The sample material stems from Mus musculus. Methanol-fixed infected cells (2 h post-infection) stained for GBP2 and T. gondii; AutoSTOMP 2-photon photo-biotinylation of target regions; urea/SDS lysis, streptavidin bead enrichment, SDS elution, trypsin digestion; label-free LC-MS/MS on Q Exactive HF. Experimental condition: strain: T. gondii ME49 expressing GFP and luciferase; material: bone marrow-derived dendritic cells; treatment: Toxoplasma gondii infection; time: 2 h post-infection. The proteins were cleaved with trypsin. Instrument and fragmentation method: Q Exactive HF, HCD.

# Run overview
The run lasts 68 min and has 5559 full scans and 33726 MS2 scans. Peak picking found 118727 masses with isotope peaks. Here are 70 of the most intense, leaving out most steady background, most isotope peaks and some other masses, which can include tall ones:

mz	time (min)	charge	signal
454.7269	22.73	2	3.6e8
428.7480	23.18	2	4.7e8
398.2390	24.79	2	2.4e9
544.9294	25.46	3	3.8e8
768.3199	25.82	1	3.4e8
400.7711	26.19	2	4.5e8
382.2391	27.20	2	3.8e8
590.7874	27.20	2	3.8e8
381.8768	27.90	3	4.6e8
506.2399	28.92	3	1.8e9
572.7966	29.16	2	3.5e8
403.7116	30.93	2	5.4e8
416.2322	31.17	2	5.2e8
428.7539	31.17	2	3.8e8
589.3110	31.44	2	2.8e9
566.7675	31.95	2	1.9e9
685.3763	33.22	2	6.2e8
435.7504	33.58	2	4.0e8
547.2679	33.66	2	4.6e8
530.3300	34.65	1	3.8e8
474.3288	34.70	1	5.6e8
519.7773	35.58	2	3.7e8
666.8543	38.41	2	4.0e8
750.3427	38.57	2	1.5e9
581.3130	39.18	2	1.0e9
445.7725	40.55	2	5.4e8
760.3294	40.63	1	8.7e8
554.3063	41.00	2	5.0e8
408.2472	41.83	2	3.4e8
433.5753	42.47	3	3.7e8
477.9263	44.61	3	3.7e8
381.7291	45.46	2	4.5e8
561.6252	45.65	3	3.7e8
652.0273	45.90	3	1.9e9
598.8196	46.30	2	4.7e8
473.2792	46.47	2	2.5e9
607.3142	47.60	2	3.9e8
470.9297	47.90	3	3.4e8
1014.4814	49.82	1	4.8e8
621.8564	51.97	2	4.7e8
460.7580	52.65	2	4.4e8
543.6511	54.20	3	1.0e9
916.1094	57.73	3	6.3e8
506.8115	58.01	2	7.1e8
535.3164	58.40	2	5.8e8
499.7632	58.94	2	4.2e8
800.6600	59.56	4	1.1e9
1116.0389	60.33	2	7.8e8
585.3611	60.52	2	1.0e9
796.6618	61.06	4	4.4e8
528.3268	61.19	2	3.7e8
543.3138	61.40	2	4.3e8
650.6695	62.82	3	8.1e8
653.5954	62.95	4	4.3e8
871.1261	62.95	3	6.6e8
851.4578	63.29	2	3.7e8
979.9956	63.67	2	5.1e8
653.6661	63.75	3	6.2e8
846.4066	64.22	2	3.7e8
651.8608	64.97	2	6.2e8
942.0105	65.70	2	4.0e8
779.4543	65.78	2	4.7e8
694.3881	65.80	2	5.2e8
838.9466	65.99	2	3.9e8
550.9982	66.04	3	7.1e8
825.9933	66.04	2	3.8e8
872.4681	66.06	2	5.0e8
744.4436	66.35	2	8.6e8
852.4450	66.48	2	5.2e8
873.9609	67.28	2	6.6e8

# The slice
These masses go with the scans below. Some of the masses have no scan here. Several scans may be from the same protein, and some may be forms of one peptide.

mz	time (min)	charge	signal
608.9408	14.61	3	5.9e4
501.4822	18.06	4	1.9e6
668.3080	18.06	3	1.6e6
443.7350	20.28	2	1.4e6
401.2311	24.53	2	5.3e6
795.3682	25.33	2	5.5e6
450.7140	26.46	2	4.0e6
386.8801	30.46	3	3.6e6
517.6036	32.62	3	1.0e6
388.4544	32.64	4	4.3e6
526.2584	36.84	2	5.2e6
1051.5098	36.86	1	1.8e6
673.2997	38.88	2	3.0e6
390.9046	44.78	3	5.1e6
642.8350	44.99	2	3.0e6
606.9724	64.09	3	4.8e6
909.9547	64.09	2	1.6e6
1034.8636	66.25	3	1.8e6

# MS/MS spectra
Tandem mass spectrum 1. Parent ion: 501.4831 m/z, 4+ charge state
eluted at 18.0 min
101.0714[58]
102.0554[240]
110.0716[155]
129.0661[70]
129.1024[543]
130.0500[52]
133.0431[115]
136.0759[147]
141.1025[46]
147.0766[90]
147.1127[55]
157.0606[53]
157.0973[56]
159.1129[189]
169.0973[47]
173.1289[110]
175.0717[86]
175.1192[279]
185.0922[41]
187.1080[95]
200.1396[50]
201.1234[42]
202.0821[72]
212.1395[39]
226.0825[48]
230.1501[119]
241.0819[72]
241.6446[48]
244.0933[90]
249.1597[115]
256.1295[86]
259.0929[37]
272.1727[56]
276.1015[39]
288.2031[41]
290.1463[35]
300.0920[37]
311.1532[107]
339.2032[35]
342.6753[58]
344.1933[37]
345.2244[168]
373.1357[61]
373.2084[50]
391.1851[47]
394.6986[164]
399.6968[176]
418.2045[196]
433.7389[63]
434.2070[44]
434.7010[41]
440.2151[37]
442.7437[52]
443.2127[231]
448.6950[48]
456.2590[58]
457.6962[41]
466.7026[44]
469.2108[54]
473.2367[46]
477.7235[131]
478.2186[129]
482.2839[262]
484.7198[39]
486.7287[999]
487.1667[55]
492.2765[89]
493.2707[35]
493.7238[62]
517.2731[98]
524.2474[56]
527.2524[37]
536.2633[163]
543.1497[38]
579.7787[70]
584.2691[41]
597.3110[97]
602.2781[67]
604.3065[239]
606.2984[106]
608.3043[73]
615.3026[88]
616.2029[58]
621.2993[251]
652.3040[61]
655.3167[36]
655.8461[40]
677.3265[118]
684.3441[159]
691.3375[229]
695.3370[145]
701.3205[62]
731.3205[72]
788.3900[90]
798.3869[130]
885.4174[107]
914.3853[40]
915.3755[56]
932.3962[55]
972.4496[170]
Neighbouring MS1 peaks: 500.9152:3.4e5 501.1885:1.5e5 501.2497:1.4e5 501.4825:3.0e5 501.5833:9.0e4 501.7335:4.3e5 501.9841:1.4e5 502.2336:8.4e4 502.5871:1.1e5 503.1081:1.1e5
Sequence: TKNEEENSVSSNSDHGLR [0.98]
Identified fragments: [(102.0554, "imm(E)"), (110.0716, "imm(H)"), (147.0766, "int. SS-CO"), (157.0606, "int. SS-H2O"), (159.1129, "int. SV-CO"), (169.0973, "int. SV-H2O"), (175.0717, "int. SS"), (175.1192, "y1+"), (187.1080, "int. SV"), (202.0821, "int. NS"), (212.1395, "b2-H2O+"), (226.0825, "int. NE-H2O"), (230.1501, "b2+"), (241.6446, "y4++"), (244.0933, "int. NE"), (288.2031, "y2+"), (342.6753, "y6++"), (344.1933, "b3+"), (345.2244, "y3+"), (373.1357, "int. NEE"), (391.1851, "y7-NH3++"), (399.6968, "y7++"), (434.2070, "y8-H2O++"), (434.7010, "y8-NH3++"), (443.2127, "y8++"), (457.6962, "b8-H2O++"), (466.7026, "b8++"), (473.2367, "b4+"), (477.7235, "y9-H2O++"), (478.2186, "y9-NH3++"), (482.2839, "y4+"), (486.7287, "y9++"), (527.2524, "y10-H2O++"), (536.2633, "y10++"), (579.7787, "y11++"), (584.2691, "b5-H2O+"), (597.3110, "y5+"), (602.2781, "b5+"), (684.3441, "y6+"), (701.3205, "y13++"), (731.3205, "b6+"), (798.3869, "y7+"), (885.4174, "y8+"), (914.3853, "b8-H2O+"), (915.3755, "b8-NH3+"), (932.3962, "b8+"), (972.4496, "y9+")]
Likely interfering peptide: EEAKPASPSSVQDR, charge 3, m/z 500.91; its peaks: b2+ 259.0929, y2+ 290.1463, y3+ 418.2045, y4+ 517.2731, y5+ 604.3065, y6+ 691.3375, y7+ 788.3900

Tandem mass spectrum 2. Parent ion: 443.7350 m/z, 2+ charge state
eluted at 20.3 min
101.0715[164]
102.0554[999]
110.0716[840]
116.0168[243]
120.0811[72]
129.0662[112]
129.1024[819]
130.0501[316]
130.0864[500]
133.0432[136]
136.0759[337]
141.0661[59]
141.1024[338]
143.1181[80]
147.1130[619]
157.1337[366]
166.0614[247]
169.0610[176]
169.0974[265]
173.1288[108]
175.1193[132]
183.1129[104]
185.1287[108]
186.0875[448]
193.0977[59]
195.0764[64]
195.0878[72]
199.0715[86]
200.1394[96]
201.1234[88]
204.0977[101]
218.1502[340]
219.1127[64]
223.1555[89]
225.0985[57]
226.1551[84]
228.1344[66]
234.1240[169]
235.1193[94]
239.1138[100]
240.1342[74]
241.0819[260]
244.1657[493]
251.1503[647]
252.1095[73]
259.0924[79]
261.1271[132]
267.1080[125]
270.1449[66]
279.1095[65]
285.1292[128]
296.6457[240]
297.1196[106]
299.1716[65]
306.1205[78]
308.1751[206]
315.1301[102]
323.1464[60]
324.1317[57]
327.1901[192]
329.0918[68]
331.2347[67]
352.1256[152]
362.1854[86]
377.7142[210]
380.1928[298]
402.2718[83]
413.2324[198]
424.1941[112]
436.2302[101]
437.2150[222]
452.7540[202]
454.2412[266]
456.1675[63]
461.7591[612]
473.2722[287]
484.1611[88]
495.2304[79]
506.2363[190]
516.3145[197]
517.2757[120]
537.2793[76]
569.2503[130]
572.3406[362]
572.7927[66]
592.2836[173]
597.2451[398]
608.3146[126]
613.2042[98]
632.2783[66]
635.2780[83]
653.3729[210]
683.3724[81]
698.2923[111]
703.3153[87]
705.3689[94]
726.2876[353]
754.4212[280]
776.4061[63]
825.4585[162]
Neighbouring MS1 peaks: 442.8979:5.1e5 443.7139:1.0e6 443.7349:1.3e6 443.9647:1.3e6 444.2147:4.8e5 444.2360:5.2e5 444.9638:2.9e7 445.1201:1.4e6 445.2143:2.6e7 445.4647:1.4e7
Sequence: [Acetyl]-SGQVTQPK [0.80]
Identified fragments: [(101.0715, "imm(Q)"), (102.0554, "a1+"), (129.1024, "y1-H2O+"), (130.0501, "b1+"), (130.0864, "y1-NH3+"), (147.1130, "y1+"), (169.0610, "b2-H2O+"), (226.1551, "y2-H2O+"), (228.1344, "y4-H2O++"), (244.1657, "y2+"), (297.1196, "b3-H2O+"), (315.1301, "b3+"), (473.2722, "y4+"), (572.3406, "y5+"), (683.3724, "y6-NH3+")]

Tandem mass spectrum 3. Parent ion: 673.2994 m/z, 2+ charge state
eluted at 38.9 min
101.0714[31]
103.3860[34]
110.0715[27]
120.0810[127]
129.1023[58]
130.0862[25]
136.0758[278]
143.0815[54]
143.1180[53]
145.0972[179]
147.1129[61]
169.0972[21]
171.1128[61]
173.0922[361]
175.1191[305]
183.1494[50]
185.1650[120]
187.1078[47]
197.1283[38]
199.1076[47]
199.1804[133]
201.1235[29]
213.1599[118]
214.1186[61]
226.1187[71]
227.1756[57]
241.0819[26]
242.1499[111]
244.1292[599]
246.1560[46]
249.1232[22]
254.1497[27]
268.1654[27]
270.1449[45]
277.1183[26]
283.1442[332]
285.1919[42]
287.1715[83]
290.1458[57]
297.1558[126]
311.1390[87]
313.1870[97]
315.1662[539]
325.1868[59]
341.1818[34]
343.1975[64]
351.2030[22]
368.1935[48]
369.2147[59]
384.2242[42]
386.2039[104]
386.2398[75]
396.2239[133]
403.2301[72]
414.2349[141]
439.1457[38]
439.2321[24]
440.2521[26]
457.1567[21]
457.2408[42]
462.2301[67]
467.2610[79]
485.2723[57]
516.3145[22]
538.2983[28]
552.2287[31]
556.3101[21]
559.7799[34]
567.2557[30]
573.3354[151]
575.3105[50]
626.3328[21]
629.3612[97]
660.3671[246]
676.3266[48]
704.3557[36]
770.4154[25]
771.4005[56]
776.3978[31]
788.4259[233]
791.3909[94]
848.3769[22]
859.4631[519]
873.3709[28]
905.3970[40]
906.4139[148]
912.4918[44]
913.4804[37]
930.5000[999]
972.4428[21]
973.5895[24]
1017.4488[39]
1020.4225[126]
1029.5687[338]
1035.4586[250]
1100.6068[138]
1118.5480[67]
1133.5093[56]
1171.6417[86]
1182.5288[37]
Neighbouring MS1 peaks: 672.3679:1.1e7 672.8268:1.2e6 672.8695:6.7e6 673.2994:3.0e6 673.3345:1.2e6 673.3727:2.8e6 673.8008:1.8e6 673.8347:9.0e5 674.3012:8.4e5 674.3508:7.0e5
Sequence: YFEDSEISEAR [0.99]
Identified fragments: [(120.0810, "imm(F)"), (136.0758, "imm(Y)"), (175.1191, "y1+"), (246.1560, "y2+"), (283.1442, "a2+"), (311.1390, "b2+"), (462.2301, "y4+"), (575.3105, "y5+"), (704.3557, "y6+"), (791.3909, "y7+"), (906.4139, "y8+"), (1017.4488, "y9-H2O+"), (1035.4586, "y9+"), (1182.5288, "y10+")]
Likely interfering peptide: TAAAVAAQSGILDR, charge 2, m/z 672.37; its peaks: b2+ 173.0922, b3+ 244.1292, y2+ 290.1458, b4+ 315.1662, y3+ 403.2301, b5+ 414.2349, b6+ 485.2723, y4+ 516.3145, b7+ 556.3101, y5+ 573.3354, y6+ 660.3671, b9+ 771.4005, y7+ 788.4259, y8+ 859.4631, y9+ 930.5000, y10+ 1029.5687, y11+ 1100.6068, y12+ 1171.6417

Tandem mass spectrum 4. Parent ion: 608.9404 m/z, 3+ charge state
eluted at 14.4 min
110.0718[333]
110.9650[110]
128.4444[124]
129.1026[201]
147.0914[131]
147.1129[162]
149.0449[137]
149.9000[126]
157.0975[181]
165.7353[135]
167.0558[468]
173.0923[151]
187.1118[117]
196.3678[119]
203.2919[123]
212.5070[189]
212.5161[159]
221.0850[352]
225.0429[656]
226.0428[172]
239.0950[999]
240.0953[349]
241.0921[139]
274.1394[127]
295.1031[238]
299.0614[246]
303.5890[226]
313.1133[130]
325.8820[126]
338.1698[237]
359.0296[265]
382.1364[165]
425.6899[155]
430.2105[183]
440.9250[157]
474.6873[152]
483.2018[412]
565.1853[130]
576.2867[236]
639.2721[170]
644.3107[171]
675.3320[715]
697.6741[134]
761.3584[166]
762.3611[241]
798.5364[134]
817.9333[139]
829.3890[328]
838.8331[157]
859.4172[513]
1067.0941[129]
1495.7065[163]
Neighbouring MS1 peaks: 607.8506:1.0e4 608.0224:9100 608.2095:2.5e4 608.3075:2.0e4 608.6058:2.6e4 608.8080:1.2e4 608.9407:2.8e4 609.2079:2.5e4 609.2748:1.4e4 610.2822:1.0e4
Sequence: DEHKEPNDPSPQSESK with an M+1 precursor [0.90]
Identified fragments: [(110.0718, "imm(H)"), (129.1026, "y1-H2O+"), (147.1129, "y1+"), (173.0923, "y3-H2O++"), (338.1698, "y6++"), (382.1364, "b3+"), (425.6899, "b7++"), (430.2105, "y8++"), (474.6873, "b8-NH3++"), (483.2018, "b8++"), (639.2721, "b5+"), (675.3320, "y6+"), (762.3611, "y7+"), (859.4172, "y8+")]

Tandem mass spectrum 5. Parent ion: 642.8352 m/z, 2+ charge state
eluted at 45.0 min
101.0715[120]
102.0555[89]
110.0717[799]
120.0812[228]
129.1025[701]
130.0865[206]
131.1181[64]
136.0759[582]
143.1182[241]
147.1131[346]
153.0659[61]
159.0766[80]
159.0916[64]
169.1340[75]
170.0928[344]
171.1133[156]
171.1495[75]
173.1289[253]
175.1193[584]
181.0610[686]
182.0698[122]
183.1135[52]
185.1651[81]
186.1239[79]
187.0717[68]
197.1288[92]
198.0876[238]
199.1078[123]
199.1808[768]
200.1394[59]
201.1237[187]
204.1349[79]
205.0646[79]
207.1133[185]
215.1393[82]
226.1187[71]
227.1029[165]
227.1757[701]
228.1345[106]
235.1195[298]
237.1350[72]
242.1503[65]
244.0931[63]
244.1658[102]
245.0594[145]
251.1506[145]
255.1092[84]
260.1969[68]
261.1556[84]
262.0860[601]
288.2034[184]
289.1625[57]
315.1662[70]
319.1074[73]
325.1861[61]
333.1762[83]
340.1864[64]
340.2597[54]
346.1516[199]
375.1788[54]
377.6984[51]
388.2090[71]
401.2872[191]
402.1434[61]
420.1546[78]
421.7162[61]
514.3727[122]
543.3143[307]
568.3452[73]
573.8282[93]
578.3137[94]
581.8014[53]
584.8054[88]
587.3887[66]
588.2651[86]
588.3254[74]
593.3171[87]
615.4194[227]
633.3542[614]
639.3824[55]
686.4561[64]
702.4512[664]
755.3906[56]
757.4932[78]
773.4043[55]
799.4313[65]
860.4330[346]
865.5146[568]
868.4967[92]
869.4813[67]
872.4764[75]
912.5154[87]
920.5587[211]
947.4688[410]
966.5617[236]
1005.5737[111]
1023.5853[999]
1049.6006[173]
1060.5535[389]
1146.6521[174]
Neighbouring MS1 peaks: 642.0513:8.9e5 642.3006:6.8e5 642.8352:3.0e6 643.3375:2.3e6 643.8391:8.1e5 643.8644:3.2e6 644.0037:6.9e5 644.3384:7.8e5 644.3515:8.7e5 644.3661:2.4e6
Sequence: NM[Oxidation]GTYSTLLIR [0.99]
Identified fragments: [(136.0759, "imm(Y)"), (175.1193, "y1+"), (198.0876, "b2-CH4SO+"), (245.0594, "b2-NH3+"), (255.1092, "b3-CH4SO+"), (262.0860, "b2+"), (288.2034, "y2+"), (319.1074, "b3+"), (340.2597, "int. LLI"), (401.2872, "y3+"), (402.1434, "b4-H2O+"), (420.1546, "b4+"), (514.3727, "y4+"), (615.4194, "y5+"), (702.4512, "y6+"), (865.5146, "y7+"), (966.5617, "y8+"), (1005.5737, "y9-H2O+"), (1023.5853, "y9+")]

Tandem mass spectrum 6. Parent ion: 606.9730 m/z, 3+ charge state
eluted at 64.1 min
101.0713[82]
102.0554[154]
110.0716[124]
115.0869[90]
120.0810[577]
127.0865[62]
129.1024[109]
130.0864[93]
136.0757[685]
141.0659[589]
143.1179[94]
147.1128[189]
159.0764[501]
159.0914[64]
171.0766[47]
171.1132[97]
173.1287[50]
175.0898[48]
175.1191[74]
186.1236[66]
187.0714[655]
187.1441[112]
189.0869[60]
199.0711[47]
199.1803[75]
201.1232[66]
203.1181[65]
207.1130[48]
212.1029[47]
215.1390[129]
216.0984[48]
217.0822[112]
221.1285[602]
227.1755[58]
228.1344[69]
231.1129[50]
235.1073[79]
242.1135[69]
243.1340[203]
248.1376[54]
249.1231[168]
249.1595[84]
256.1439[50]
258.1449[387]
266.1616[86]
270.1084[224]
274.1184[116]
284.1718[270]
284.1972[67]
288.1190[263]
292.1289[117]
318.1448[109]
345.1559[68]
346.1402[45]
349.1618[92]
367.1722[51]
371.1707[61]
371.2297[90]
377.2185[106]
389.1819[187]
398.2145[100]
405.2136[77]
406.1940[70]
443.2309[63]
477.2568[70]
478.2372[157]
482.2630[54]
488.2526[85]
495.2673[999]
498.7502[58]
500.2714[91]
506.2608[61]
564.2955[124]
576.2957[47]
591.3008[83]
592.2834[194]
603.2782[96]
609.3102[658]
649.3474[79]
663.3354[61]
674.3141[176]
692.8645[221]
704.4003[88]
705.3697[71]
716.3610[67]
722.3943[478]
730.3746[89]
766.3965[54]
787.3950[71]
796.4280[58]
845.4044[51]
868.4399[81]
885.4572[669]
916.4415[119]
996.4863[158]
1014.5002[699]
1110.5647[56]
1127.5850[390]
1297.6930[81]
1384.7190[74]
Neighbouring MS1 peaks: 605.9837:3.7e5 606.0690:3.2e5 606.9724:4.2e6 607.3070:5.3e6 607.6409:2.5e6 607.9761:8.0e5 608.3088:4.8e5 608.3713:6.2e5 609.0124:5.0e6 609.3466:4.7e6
Sequence: ADTFSGLLEYLNPNHK [0.99]
Identified fragments: [(102.0554, "imm(E)"), (110.0716, "imm(H)"), (120.0810, "imm(F)"), (129.1024, "y1-H2O+"), (130.0864, "y1-NH3+"), (136.0757, "imm(Y)"), (143.1179, "int. GL-CO"), (147.1128, "y1+"), (159.0764, "a2+"), (171.1132, "int. GL"), (187.0714, "b2+"), (189.0869, "int. DT-CO"), (199.0711, "int. DT-H2O"), (199.1803, "int. LL-CO"), (207.1130, "int. FS-CO"), (212.1029, "int. NP"), (215.1390, "int. LE-CO"), (217.0822, "int. DT"), (221.1285, "int. TF-CO"), (227.1755, "int. LL"), (228.1344, "int. LN"), (231.1129, "int. TF-H2O"), (235.1073, "int. FS"), (243.1340, "int. LE"), (248.1376, "y4++"), (249.1231, "int. TF"), (258.1449, "int. SGL"), (266.1616, "y2-H2O+"), (270.1084, "b3-H2O+"), (274.1184, "int. FSG-H2O"), (284.1718, "y2+"), (284.1972, "int. GLL"), (288.1190, "b3+"), (292.1289, "int. FSG"), (349.1618, "int. PNH"), (371.2297, "int. SGLL"), (398.2145, "y3+"), (405.2136, "int. FSGL"), (406.1940, "int. LEY"), (443.2309, "y7++"), (477.2568, "y4-H2O+"), (478.2372, "y4-NH3+"), (488.2526, "int. YLNP"), (495.2673, "y4+"), (498.7502, "y8-H2O++"), (564.2955, "y9++"), (592.2834, "y5-NH3+"), (609.3102, "y5+"), (649.3474, "y11++"), (674.3141, "b7-H2O+"), (692.8645, "y12++"), (705.3697, "y6-NH3+"), (722.3943, "y6+"), (766.3965, "y13++"), (787.3950, "b8-H2O+"), (885.4572, "y7+"), (916.4415, "b9-H2O+"), (996.4863, "y8-H2O+"), (1014.5002, "y8+"), (1110.5647, "y9-NH3+"), (1127.5850, "y9+"), (1297.6930, "y11+"), (1384.7190, "y12+")]

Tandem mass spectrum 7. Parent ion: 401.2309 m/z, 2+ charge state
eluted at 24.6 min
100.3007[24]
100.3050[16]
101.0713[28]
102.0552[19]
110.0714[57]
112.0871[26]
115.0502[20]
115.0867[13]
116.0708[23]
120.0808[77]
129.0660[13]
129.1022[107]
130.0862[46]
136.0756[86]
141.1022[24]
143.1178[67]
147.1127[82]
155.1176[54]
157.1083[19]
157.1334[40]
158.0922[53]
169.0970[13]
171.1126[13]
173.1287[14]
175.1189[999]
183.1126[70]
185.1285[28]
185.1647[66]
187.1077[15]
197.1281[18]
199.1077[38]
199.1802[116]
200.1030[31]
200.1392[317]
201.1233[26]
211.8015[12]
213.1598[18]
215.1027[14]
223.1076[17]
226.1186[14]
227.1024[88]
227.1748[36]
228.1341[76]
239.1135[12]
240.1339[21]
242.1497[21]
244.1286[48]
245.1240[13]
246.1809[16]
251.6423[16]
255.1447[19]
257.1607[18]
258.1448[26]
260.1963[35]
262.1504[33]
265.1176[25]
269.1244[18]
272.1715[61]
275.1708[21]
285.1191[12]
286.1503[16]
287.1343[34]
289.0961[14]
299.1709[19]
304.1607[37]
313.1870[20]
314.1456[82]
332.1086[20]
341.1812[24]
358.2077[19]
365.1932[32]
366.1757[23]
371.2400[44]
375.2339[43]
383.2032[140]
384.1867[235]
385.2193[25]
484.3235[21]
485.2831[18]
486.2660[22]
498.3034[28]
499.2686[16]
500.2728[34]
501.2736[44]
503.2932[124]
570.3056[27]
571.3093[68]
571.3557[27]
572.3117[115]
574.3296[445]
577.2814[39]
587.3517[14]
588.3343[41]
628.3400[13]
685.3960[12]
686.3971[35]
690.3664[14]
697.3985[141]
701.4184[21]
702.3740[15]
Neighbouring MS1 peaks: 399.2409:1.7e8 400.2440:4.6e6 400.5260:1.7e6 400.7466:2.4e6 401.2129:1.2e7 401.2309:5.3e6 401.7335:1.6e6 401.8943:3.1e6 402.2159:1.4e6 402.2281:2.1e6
Sequence: NLAQLSR [0.70]
Identified fragments: [(101.0713, "imm(Q)"), (112.0871, "imm(R-NH3)"), (157.1083, "y1-H2O+"), (158.0922, "y1-NH3+"), (175.1189, "y1+"), (200.1392, "a2+"), (228.1341, "b2+"), (245.1240, "y2-NH3+"), (262.1504, "y2+"), (299.1709, "b3+"), (313.1870, "int. LAQ"), (358.2077, "y3-NH3+"), (375.2339, "y3+"), (485.2831, "y4-H2O+"), (486.2660, "y4-NH3+"), (503.2932, "y4+"), (574.3296, "y5+")]

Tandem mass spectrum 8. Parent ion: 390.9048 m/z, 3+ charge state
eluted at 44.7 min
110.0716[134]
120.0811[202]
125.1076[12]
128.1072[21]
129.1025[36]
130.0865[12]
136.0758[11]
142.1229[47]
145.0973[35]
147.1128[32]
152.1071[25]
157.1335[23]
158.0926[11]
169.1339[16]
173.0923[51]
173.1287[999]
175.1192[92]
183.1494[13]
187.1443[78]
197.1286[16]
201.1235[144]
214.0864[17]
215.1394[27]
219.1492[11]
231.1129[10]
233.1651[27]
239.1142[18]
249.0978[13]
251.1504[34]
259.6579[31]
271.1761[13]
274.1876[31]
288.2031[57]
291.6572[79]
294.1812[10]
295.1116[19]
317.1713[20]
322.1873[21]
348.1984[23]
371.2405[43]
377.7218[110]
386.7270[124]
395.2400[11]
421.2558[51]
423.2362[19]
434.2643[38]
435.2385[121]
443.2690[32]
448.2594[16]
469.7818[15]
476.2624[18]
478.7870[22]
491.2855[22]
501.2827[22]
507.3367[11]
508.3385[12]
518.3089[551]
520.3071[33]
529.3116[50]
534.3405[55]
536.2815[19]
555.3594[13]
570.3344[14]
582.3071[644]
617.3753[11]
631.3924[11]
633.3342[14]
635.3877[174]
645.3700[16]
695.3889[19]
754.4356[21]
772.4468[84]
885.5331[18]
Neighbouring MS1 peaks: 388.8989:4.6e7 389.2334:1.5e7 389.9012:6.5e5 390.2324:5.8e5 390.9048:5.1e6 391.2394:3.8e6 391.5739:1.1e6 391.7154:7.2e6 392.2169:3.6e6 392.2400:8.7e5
Sequence: LTALHTLFVR [0.99]
Identified fragments: [(110.0716, "imm(H)"), (120.0811, "imm(F)"), (145.0973, "int. TA-CO"), (158.0926, "y1-NH3+"), (173.0923, "int. TA"), (175.1192, "y1+"), (187.1443, "a2+"), (197.1286, "b2-H2O+"), (215.1394, "b2+"), (239.1142, "int. HT"), (251.1504, "int. LH"), (259.6579, "b5-H2O++"), (274.1876, "y2+"), (322.1873, "int. ALH"), (377.7218, "y6-H2O++"), (386.7270, "y6++"), (421.2558, "y3+"), (423.2362, "int. TALH"), (434.2643, "y7-H2O++"), (443.2690, "y7++"), (469.7818, "y8-H2O++"), (478.7870, "y8++"), (518.3089, "b5-H2O+"), (520.3071, "y9-H2O++"), (529.3116, "y9++"), (534.3405, "y4+"), (617.3753, "y5-H2O+"), (635.3877, "y5+"), (754.4356, "y6-H2O+"), (772.4468, "y6+"), (885.5331, "y7+")]

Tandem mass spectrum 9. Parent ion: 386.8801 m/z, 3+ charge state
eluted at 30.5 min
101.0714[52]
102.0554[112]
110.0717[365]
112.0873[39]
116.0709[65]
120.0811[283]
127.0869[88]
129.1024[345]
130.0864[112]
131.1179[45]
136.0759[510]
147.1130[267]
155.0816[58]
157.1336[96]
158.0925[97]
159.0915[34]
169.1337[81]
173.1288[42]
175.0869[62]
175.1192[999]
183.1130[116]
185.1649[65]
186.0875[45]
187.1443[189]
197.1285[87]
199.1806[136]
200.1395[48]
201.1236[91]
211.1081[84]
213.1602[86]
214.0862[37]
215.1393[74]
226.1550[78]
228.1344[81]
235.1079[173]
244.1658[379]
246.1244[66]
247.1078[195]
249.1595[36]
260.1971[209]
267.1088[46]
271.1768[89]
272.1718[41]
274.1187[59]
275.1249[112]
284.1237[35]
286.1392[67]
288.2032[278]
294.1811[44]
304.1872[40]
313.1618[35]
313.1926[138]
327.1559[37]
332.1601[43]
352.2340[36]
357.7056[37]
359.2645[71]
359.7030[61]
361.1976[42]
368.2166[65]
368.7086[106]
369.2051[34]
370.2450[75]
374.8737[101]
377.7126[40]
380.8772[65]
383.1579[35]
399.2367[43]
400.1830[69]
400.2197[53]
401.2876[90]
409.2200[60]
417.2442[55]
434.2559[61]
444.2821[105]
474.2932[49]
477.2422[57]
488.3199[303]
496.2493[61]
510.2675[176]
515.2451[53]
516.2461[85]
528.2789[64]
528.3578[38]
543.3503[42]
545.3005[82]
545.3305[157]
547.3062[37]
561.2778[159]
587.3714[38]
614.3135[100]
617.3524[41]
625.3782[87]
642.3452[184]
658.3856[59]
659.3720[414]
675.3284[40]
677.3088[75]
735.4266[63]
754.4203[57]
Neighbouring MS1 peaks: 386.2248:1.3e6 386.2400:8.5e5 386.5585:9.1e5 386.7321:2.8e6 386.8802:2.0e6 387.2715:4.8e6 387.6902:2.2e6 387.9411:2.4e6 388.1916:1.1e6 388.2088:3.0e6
Sequence: QYIEHSILR [0.99]
Identified fragments: [(101.0714, "a1+"), (102.0554, "imm(E)"), (110.0717, "imm(H)"), (112.0873, "imm(R-NH3)"), (136.0759, "imm(Y)"), (158.0925, "y1-NH3+"), (175.1192, "y1+"), (271.1768, "y2-NH3+"), (274.1187, "b2-H2O+"), (288.2032, "y2+"), (304.1872, "y5-H2O++"), (313.1926, "y5++"), (327.1559, "b5-H2O++"), (368.7086, "y6-H2O++"), (369.2051, "y6-NH3++"), (377.7126, "y6++"), (380.8772, "precursor-H2O+++"), (401.2876, "y3+"), (434.2559, "y7++"), (488.3199, "y4+"), (516.2461, "b4-H2O+"), (625.3782, "y5+"), (754.4203, "y6+")]

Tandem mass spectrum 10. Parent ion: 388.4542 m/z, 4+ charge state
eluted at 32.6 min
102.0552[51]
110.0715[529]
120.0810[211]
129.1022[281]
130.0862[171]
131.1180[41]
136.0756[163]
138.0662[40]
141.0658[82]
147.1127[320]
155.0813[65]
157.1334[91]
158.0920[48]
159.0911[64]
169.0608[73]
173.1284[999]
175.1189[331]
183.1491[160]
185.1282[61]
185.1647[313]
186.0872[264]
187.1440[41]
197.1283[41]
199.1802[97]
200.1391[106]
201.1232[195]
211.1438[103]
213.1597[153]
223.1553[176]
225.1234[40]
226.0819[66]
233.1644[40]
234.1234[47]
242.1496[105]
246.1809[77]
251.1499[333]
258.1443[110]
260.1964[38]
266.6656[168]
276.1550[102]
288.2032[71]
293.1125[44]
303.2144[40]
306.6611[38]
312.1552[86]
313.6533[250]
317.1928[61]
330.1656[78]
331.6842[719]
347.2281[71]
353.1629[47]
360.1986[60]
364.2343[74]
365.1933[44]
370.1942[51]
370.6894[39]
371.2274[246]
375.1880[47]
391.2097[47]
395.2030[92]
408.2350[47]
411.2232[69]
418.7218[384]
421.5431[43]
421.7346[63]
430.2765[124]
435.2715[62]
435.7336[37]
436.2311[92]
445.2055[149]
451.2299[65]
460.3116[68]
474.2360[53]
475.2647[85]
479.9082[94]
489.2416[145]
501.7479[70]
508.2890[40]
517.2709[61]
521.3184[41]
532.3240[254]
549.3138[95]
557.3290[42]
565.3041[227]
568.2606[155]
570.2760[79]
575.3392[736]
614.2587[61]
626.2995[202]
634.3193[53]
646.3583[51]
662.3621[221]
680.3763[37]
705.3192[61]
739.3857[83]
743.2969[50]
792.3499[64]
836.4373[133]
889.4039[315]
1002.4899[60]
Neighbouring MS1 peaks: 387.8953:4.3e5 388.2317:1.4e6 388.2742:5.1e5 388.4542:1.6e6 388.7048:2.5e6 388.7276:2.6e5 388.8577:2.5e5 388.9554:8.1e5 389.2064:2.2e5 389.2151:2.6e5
Sequence: IANLHLPSHYEEK [0.99]
Identified fragments: [(102.0552, "imm(E)"), (110.0715, "imm(H)"), (129.1022, "y1-H2O+"), (130.0862, "y1-NH3+"), (136.0756, "imm(Y)"), (147.1127, "y1+"), (157.1334, "a2+"), (185.1282, "b2+"), (258.1443, "y2-H2O+"), (276.1550, "y2+"), (353.1629, "y5++"), (364.2343, "int. LHL"), (365.1933, "int. NLH"), (371.2274, "b7-H2O++"), (436.2311, "int. ANLH"), (445.2055, "y7++"), (479.9082, "y12+++"), (501.7479, "y8++"), (521.3184, "a5+"), (549.3138, "b5+"), (568.2606, "y4+"), (570.2760, "y9++"), (614.2587, "int. PSHYE"), (705.3192, "y5+"), (743.2969, "int. PSHYEE"), (792.3499, "y6+"), (889.4039, "y7+"), (1002.4899, "y8+")]

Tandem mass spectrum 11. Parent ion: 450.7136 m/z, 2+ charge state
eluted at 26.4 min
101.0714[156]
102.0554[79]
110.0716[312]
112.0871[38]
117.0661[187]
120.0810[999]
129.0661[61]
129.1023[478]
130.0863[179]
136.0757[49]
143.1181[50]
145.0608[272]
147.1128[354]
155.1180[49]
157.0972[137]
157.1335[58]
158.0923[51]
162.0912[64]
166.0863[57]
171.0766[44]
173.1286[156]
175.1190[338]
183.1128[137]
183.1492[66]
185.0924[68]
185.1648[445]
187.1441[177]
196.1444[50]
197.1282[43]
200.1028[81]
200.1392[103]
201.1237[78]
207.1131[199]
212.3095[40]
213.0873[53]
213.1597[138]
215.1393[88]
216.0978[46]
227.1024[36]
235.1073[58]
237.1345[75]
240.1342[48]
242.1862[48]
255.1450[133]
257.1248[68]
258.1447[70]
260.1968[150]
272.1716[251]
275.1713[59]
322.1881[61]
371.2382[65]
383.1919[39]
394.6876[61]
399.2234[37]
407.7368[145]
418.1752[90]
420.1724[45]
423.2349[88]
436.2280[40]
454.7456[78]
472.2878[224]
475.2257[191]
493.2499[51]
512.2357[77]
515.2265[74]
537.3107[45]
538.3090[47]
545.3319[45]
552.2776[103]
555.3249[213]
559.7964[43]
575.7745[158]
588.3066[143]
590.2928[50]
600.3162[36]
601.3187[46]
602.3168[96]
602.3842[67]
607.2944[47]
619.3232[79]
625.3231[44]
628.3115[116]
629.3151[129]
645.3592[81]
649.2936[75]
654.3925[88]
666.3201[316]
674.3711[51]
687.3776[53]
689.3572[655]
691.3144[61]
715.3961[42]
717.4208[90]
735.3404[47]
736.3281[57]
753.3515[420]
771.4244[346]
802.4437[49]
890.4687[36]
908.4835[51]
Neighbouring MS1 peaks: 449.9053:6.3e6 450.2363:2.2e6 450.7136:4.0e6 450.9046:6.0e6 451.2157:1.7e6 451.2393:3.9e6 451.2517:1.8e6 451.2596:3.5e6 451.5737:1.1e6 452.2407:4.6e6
Sequence: FSNETFR [0.99]
Identified fragments: [(102.0554, "imm(E)"), (112.0871, "imm(R-NH3)"), (120.0810, "imm(F)"), (158.0923, "y1-NH3+"), (175.1190, "y1+"), (207.1131, "a2+"), (235.1073, "b2+"), (322.1881, "y2+"), (423.2349, "y3+"), (552.2776, "y4+"), (649.2936, "y5-NH3+"), (666.3201, "y5+"), (735.3404, "y6-H2O+"), (736.3281, "y6-NH3+"), (753.3515, "y6+")]
Likely interfering peptide: SGAQVHPEGVELK, charge 3, m/z 450.91; its peaks: b2+ 145.0608, y1+ 147.1128, b3+ 216.0978, y2+ 260.1968, y5+ 545.3319, y6+ 674.3711, y7+ 771.4244, y8+ 908.4835

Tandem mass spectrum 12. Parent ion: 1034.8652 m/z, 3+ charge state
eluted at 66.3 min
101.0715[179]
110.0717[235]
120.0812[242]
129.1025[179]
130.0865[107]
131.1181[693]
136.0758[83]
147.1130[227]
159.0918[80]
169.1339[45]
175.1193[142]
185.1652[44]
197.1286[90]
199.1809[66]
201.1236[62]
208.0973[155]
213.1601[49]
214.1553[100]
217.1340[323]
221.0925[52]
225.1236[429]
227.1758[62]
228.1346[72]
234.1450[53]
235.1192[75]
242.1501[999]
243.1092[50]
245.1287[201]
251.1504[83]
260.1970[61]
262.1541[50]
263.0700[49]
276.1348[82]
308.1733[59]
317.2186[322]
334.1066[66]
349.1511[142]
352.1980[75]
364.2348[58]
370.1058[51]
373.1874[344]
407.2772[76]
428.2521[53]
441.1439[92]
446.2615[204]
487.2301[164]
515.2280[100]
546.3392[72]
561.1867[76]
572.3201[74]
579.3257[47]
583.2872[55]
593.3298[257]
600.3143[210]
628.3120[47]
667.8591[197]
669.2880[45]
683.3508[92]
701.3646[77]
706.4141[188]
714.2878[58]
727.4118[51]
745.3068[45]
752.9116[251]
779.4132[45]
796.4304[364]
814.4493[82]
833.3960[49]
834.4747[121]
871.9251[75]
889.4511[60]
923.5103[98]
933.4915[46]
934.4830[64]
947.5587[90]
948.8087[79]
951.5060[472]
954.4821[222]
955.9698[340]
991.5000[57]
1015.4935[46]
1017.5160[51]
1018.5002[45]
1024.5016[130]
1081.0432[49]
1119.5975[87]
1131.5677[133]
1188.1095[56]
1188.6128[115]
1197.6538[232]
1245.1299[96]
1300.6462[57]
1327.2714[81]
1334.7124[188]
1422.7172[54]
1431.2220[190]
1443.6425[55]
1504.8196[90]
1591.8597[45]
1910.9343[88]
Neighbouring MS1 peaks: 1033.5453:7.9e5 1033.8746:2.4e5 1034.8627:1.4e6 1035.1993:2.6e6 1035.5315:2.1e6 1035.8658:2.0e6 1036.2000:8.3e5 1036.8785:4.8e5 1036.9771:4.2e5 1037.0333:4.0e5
Sequence: IQPFQNLTLHPAC[Trioxidation]SGLHYSLQLFEGLK [0.90]
Identified fragments: [(101.0715, "imm(Q)"), (110.0717, "imm(H)"), (120.0812, "imm(F)"), (129.1025, "y1-H2O+"), (130.0865, "y1-NH3+"), (136.0758, "imm(Y)"), (147.1130, "y1+"), (201.1236, "int. SL"), (214.1553, "a2+"), (217.1340, "int. PF-CO"), (225.1236, "b2-NH3+"), (228.1346, "int. NL"), (235.1192, "int. HP"), (242.1501, "b2+"), (243.1092, "int. QN"), (245.1287, "int. PF"), (251.1504, "int. LH"), (260.1970, "y2+"), (276.1348, "int. FQ"), (308.1733, "int. GLH"), (317.2186, "y3+"), (352.1980, "int. TLH"), (373.1874, "int. QPF"), (428.2521, "y4-H2O+"), (446.2615, "y4+"), (487.2301, "int. PFQN"), (593.3298, "y5+"), (600.3143, "int. PFQNL"), (667.8591, "y11++"), (701.3646, "int. PFQNLT"), (706.4141, "y6+"), (752.9116, "y13++"), (796.4304, "y14++"), (834.4747, "y7+"), (871.9251, "y15++"), (947.5587, "y8+"), (954.4821, "y25+++"), (955.9698, "y17++"), (1015.4935, "y18-H2O++"), (1024.5016, "y18++"), (1081.0432, "y19++"), (1131.5677, "y20++"), (1188.1095, "y21++"), (1188.6128, "y21++ isotope"), (1197.6538, "y10+"), (1245.1299, "y22++"), (1300.6462, "y23-NH3++"), (1334.7124, "y11+"), (1422.7172, "y25-NH3++"), (1431.2220, "y25++"), (1504.8196, "y13+"), (1591.8597, "y14+"), (1910.9343, "y17+")]

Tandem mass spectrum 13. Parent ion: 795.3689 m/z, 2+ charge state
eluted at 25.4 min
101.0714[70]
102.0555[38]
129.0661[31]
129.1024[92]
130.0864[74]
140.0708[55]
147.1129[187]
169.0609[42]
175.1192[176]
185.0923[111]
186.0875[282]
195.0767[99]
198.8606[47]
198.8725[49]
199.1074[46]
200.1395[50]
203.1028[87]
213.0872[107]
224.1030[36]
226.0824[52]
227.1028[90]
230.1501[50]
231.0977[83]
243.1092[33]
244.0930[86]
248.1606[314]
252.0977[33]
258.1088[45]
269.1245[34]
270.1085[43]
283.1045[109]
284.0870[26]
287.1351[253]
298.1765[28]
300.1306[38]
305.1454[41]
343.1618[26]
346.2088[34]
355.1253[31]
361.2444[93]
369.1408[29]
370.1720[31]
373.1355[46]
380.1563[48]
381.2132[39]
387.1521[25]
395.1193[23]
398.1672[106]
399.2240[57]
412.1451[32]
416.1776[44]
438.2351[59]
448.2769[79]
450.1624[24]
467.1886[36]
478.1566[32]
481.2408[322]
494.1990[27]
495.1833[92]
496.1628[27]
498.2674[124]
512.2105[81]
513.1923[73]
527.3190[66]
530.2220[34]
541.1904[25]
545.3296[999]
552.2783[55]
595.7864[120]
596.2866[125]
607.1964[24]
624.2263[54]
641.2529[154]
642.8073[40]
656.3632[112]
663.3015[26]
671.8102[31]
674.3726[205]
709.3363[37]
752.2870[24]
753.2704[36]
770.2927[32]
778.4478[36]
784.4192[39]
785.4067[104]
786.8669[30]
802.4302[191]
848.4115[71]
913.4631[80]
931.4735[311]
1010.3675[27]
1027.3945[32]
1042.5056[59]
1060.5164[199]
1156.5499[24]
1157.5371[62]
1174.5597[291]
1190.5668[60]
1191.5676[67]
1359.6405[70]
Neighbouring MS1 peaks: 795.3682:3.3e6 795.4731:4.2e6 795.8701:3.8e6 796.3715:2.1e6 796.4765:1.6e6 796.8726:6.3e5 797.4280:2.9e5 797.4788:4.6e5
Sequence: ETGQNEEQEPSLTK [0.99]
Identified fragments: [(101.0714, "imm(Q)"), (102.0555, "a1+"), (129.1024, "y1-H2O+"), (130.0864, "y1-NH3+"), (147.1129, "y1+"), (185.0923, "int. PS"), (186.0875, "int. GQ"), (199.1074, "int. EP-CO"), (203.1028, "a2+"), (213.0872, "b2-H2O+"), (226.0824, "int. NE-H2O"), (227.1028, "int. EP"), (230.1501, "y2-H2O+"), (231.0977, "b2+"), (243.1092, "int. QN"), (244.0930, "int. NE"), (248.1606, "y2+"), (258.1088, "int. EQ"), (269.1245, "int. TGQ-H2O"), (270.1085, "b3-H2O+"), (287.1351, "int. TGQ"), (298.1765, "int. PSL"), (300.1306, "int. GQN"), (355.1253, "int. NEE-H2O"), (361.2444, "y3+"), (369.1408, "int. EEQ-H2O"), (373.1355, "int. NEE"), (387.1521, "int. EEQ"), (398.1672, "b4-H2O+"), (399.2240, "int. PSLT"), (416.1776, "b4+"), (448.2769, "y4+"), (512.2105, "b5-H2O+"), (513.1923, "b5-NH3+"), (527.3190, "y5-H2O+"), (530.2220, "b5+"), (545.3296, "y5+"), (641.2529, "b6-H2O+"), (642.8073, "y11-H2O++"), (656.3632, "y6-H2O+"), (671.8102, "y12-NH3++"), (674.3726, "y6+"), (770.2927, "b7-H2O+"), (784.4192, "y7-H2O+"), (785.4067, "y7-NH3+"), (802.4302, "y7+"), (913.4631, "y8-H2O+"), (931.4735, "y8+"), (1027.3945, "b9-H2O+"), (1042.5056, "y9-H2O+"), (1060.5164, "y9+"), (1156.5499, "y10-H2O+"), (1157.5371, "y10-NH3+"), (1174.5597, "y10+"), (1359.6405, "y12+")]

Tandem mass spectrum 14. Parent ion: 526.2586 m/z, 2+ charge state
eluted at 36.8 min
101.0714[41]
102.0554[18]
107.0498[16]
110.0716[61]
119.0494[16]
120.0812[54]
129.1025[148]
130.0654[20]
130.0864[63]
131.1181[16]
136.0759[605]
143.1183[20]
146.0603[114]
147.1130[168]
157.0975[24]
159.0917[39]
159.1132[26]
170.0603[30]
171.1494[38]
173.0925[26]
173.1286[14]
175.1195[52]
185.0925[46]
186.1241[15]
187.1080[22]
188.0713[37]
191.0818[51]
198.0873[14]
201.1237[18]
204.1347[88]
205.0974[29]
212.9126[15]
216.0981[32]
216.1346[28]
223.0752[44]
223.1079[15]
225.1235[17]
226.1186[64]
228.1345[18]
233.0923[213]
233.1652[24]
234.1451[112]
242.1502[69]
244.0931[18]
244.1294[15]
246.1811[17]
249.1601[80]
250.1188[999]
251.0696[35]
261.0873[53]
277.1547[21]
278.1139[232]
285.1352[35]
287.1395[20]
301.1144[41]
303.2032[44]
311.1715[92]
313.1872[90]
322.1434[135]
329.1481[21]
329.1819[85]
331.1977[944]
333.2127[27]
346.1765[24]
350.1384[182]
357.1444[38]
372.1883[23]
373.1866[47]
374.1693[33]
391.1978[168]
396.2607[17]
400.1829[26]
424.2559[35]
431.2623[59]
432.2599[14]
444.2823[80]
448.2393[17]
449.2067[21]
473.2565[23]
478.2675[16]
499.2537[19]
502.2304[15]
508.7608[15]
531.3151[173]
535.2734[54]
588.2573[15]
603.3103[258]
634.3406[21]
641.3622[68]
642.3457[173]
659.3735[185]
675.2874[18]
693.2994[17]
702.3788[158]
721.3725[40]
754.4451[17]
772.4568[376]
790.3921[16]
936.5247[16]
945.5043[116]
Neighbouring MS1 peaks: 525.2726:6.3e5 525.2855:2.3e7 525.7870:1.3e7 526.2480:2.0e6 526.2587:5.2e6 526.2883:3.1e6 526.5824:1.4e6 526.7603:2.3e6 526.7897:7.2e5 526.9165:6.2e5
Sequence: C[Trioxidation]VVVGDGAVGK [0.85]
Identified fragments: [(129.1025, "y1-H2O+"), (130.0864, "y1-NH3+"), (147.1130, "y1+"), (186.1241, "y2-H2O+"), (187.1080, "y2-NH3+"), (204.1347, "y2+"), (216.1346, "y5++"), (223.0752, "a2+"), (251.0696, "b2+"), (303.2032, "y3+"), (322.1434, "a3+"), (350.1384, "b3+"), (431.2623, "y5+"), (449.2067, "b4+"), (603.3103, "y7+"), (702.3788, "y8+")]

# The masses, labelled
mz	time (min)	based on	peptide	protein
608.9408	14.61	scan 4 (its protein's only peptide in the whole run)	DEHKEPNDPSPQSESK with an M+1 precursor	Serpinb12 (rests on one peptide)
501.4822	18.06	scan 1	TKNEEENSVSSNSDHGLR	Samd9l
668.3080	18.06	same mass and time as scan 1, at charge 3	TKNEEENSVSSNSDHGLR	Samd9l
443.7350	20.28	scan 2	[Acetyl]-SGQVTQPK (uncertain)	Samd9l, if the peptide is right
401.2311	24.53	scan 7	NLAQLSR (uncertain)	Epx, if the peptide is right
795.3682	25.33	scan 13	ETGQNEEQEPSLTK	Samd9l
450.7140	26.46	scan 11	FSNETFR	Samd9l
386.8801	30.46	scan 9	QYIEHSILR	Samd9l
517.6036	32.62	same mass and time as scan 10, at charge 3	IANLHLPSHYEEK	Samd9l
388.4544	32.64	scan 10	IANLHLPSHYEEK	Samd9l
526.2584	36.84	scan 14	C[Trioxidation]VVVGDGAVGK	Rhog (or a close relative)
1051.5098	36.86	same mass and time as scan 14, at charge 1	C[Trioxidation]VVVGDGAVGK	Rhog (or a close relative)
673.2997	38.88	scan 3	YFEDSEISEAR	Samd9l
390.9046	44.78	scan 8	LTALHTLFVR	Epx
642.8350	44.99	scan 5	NM[Oxidation]GTYSTLLIR	Samd9l
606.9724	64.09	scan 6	ADTFSGLLEYLNPNHK	Samd9l
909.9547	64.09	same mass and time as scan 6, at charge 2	ADTFSGLLEYLNPNHK	Samd9l
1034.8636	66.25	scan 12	IQPFQNLTLHPAC[Trioxidation]SGLHYSLQLFEGLK	Bcat2

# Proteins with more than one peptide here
- Scans 1, 3, 5, 6, 9, 10, 11 and 13: 8 peptides of Sterile alpha motif domain-containing protein 9-like (Samd9l, Q69Z37). These scans cover residues 103-134, 171-179, 213-219, 267-277, 459-471, 954-964 and 1310-1325 of its 1561 residues. Scan 2 may belong here too.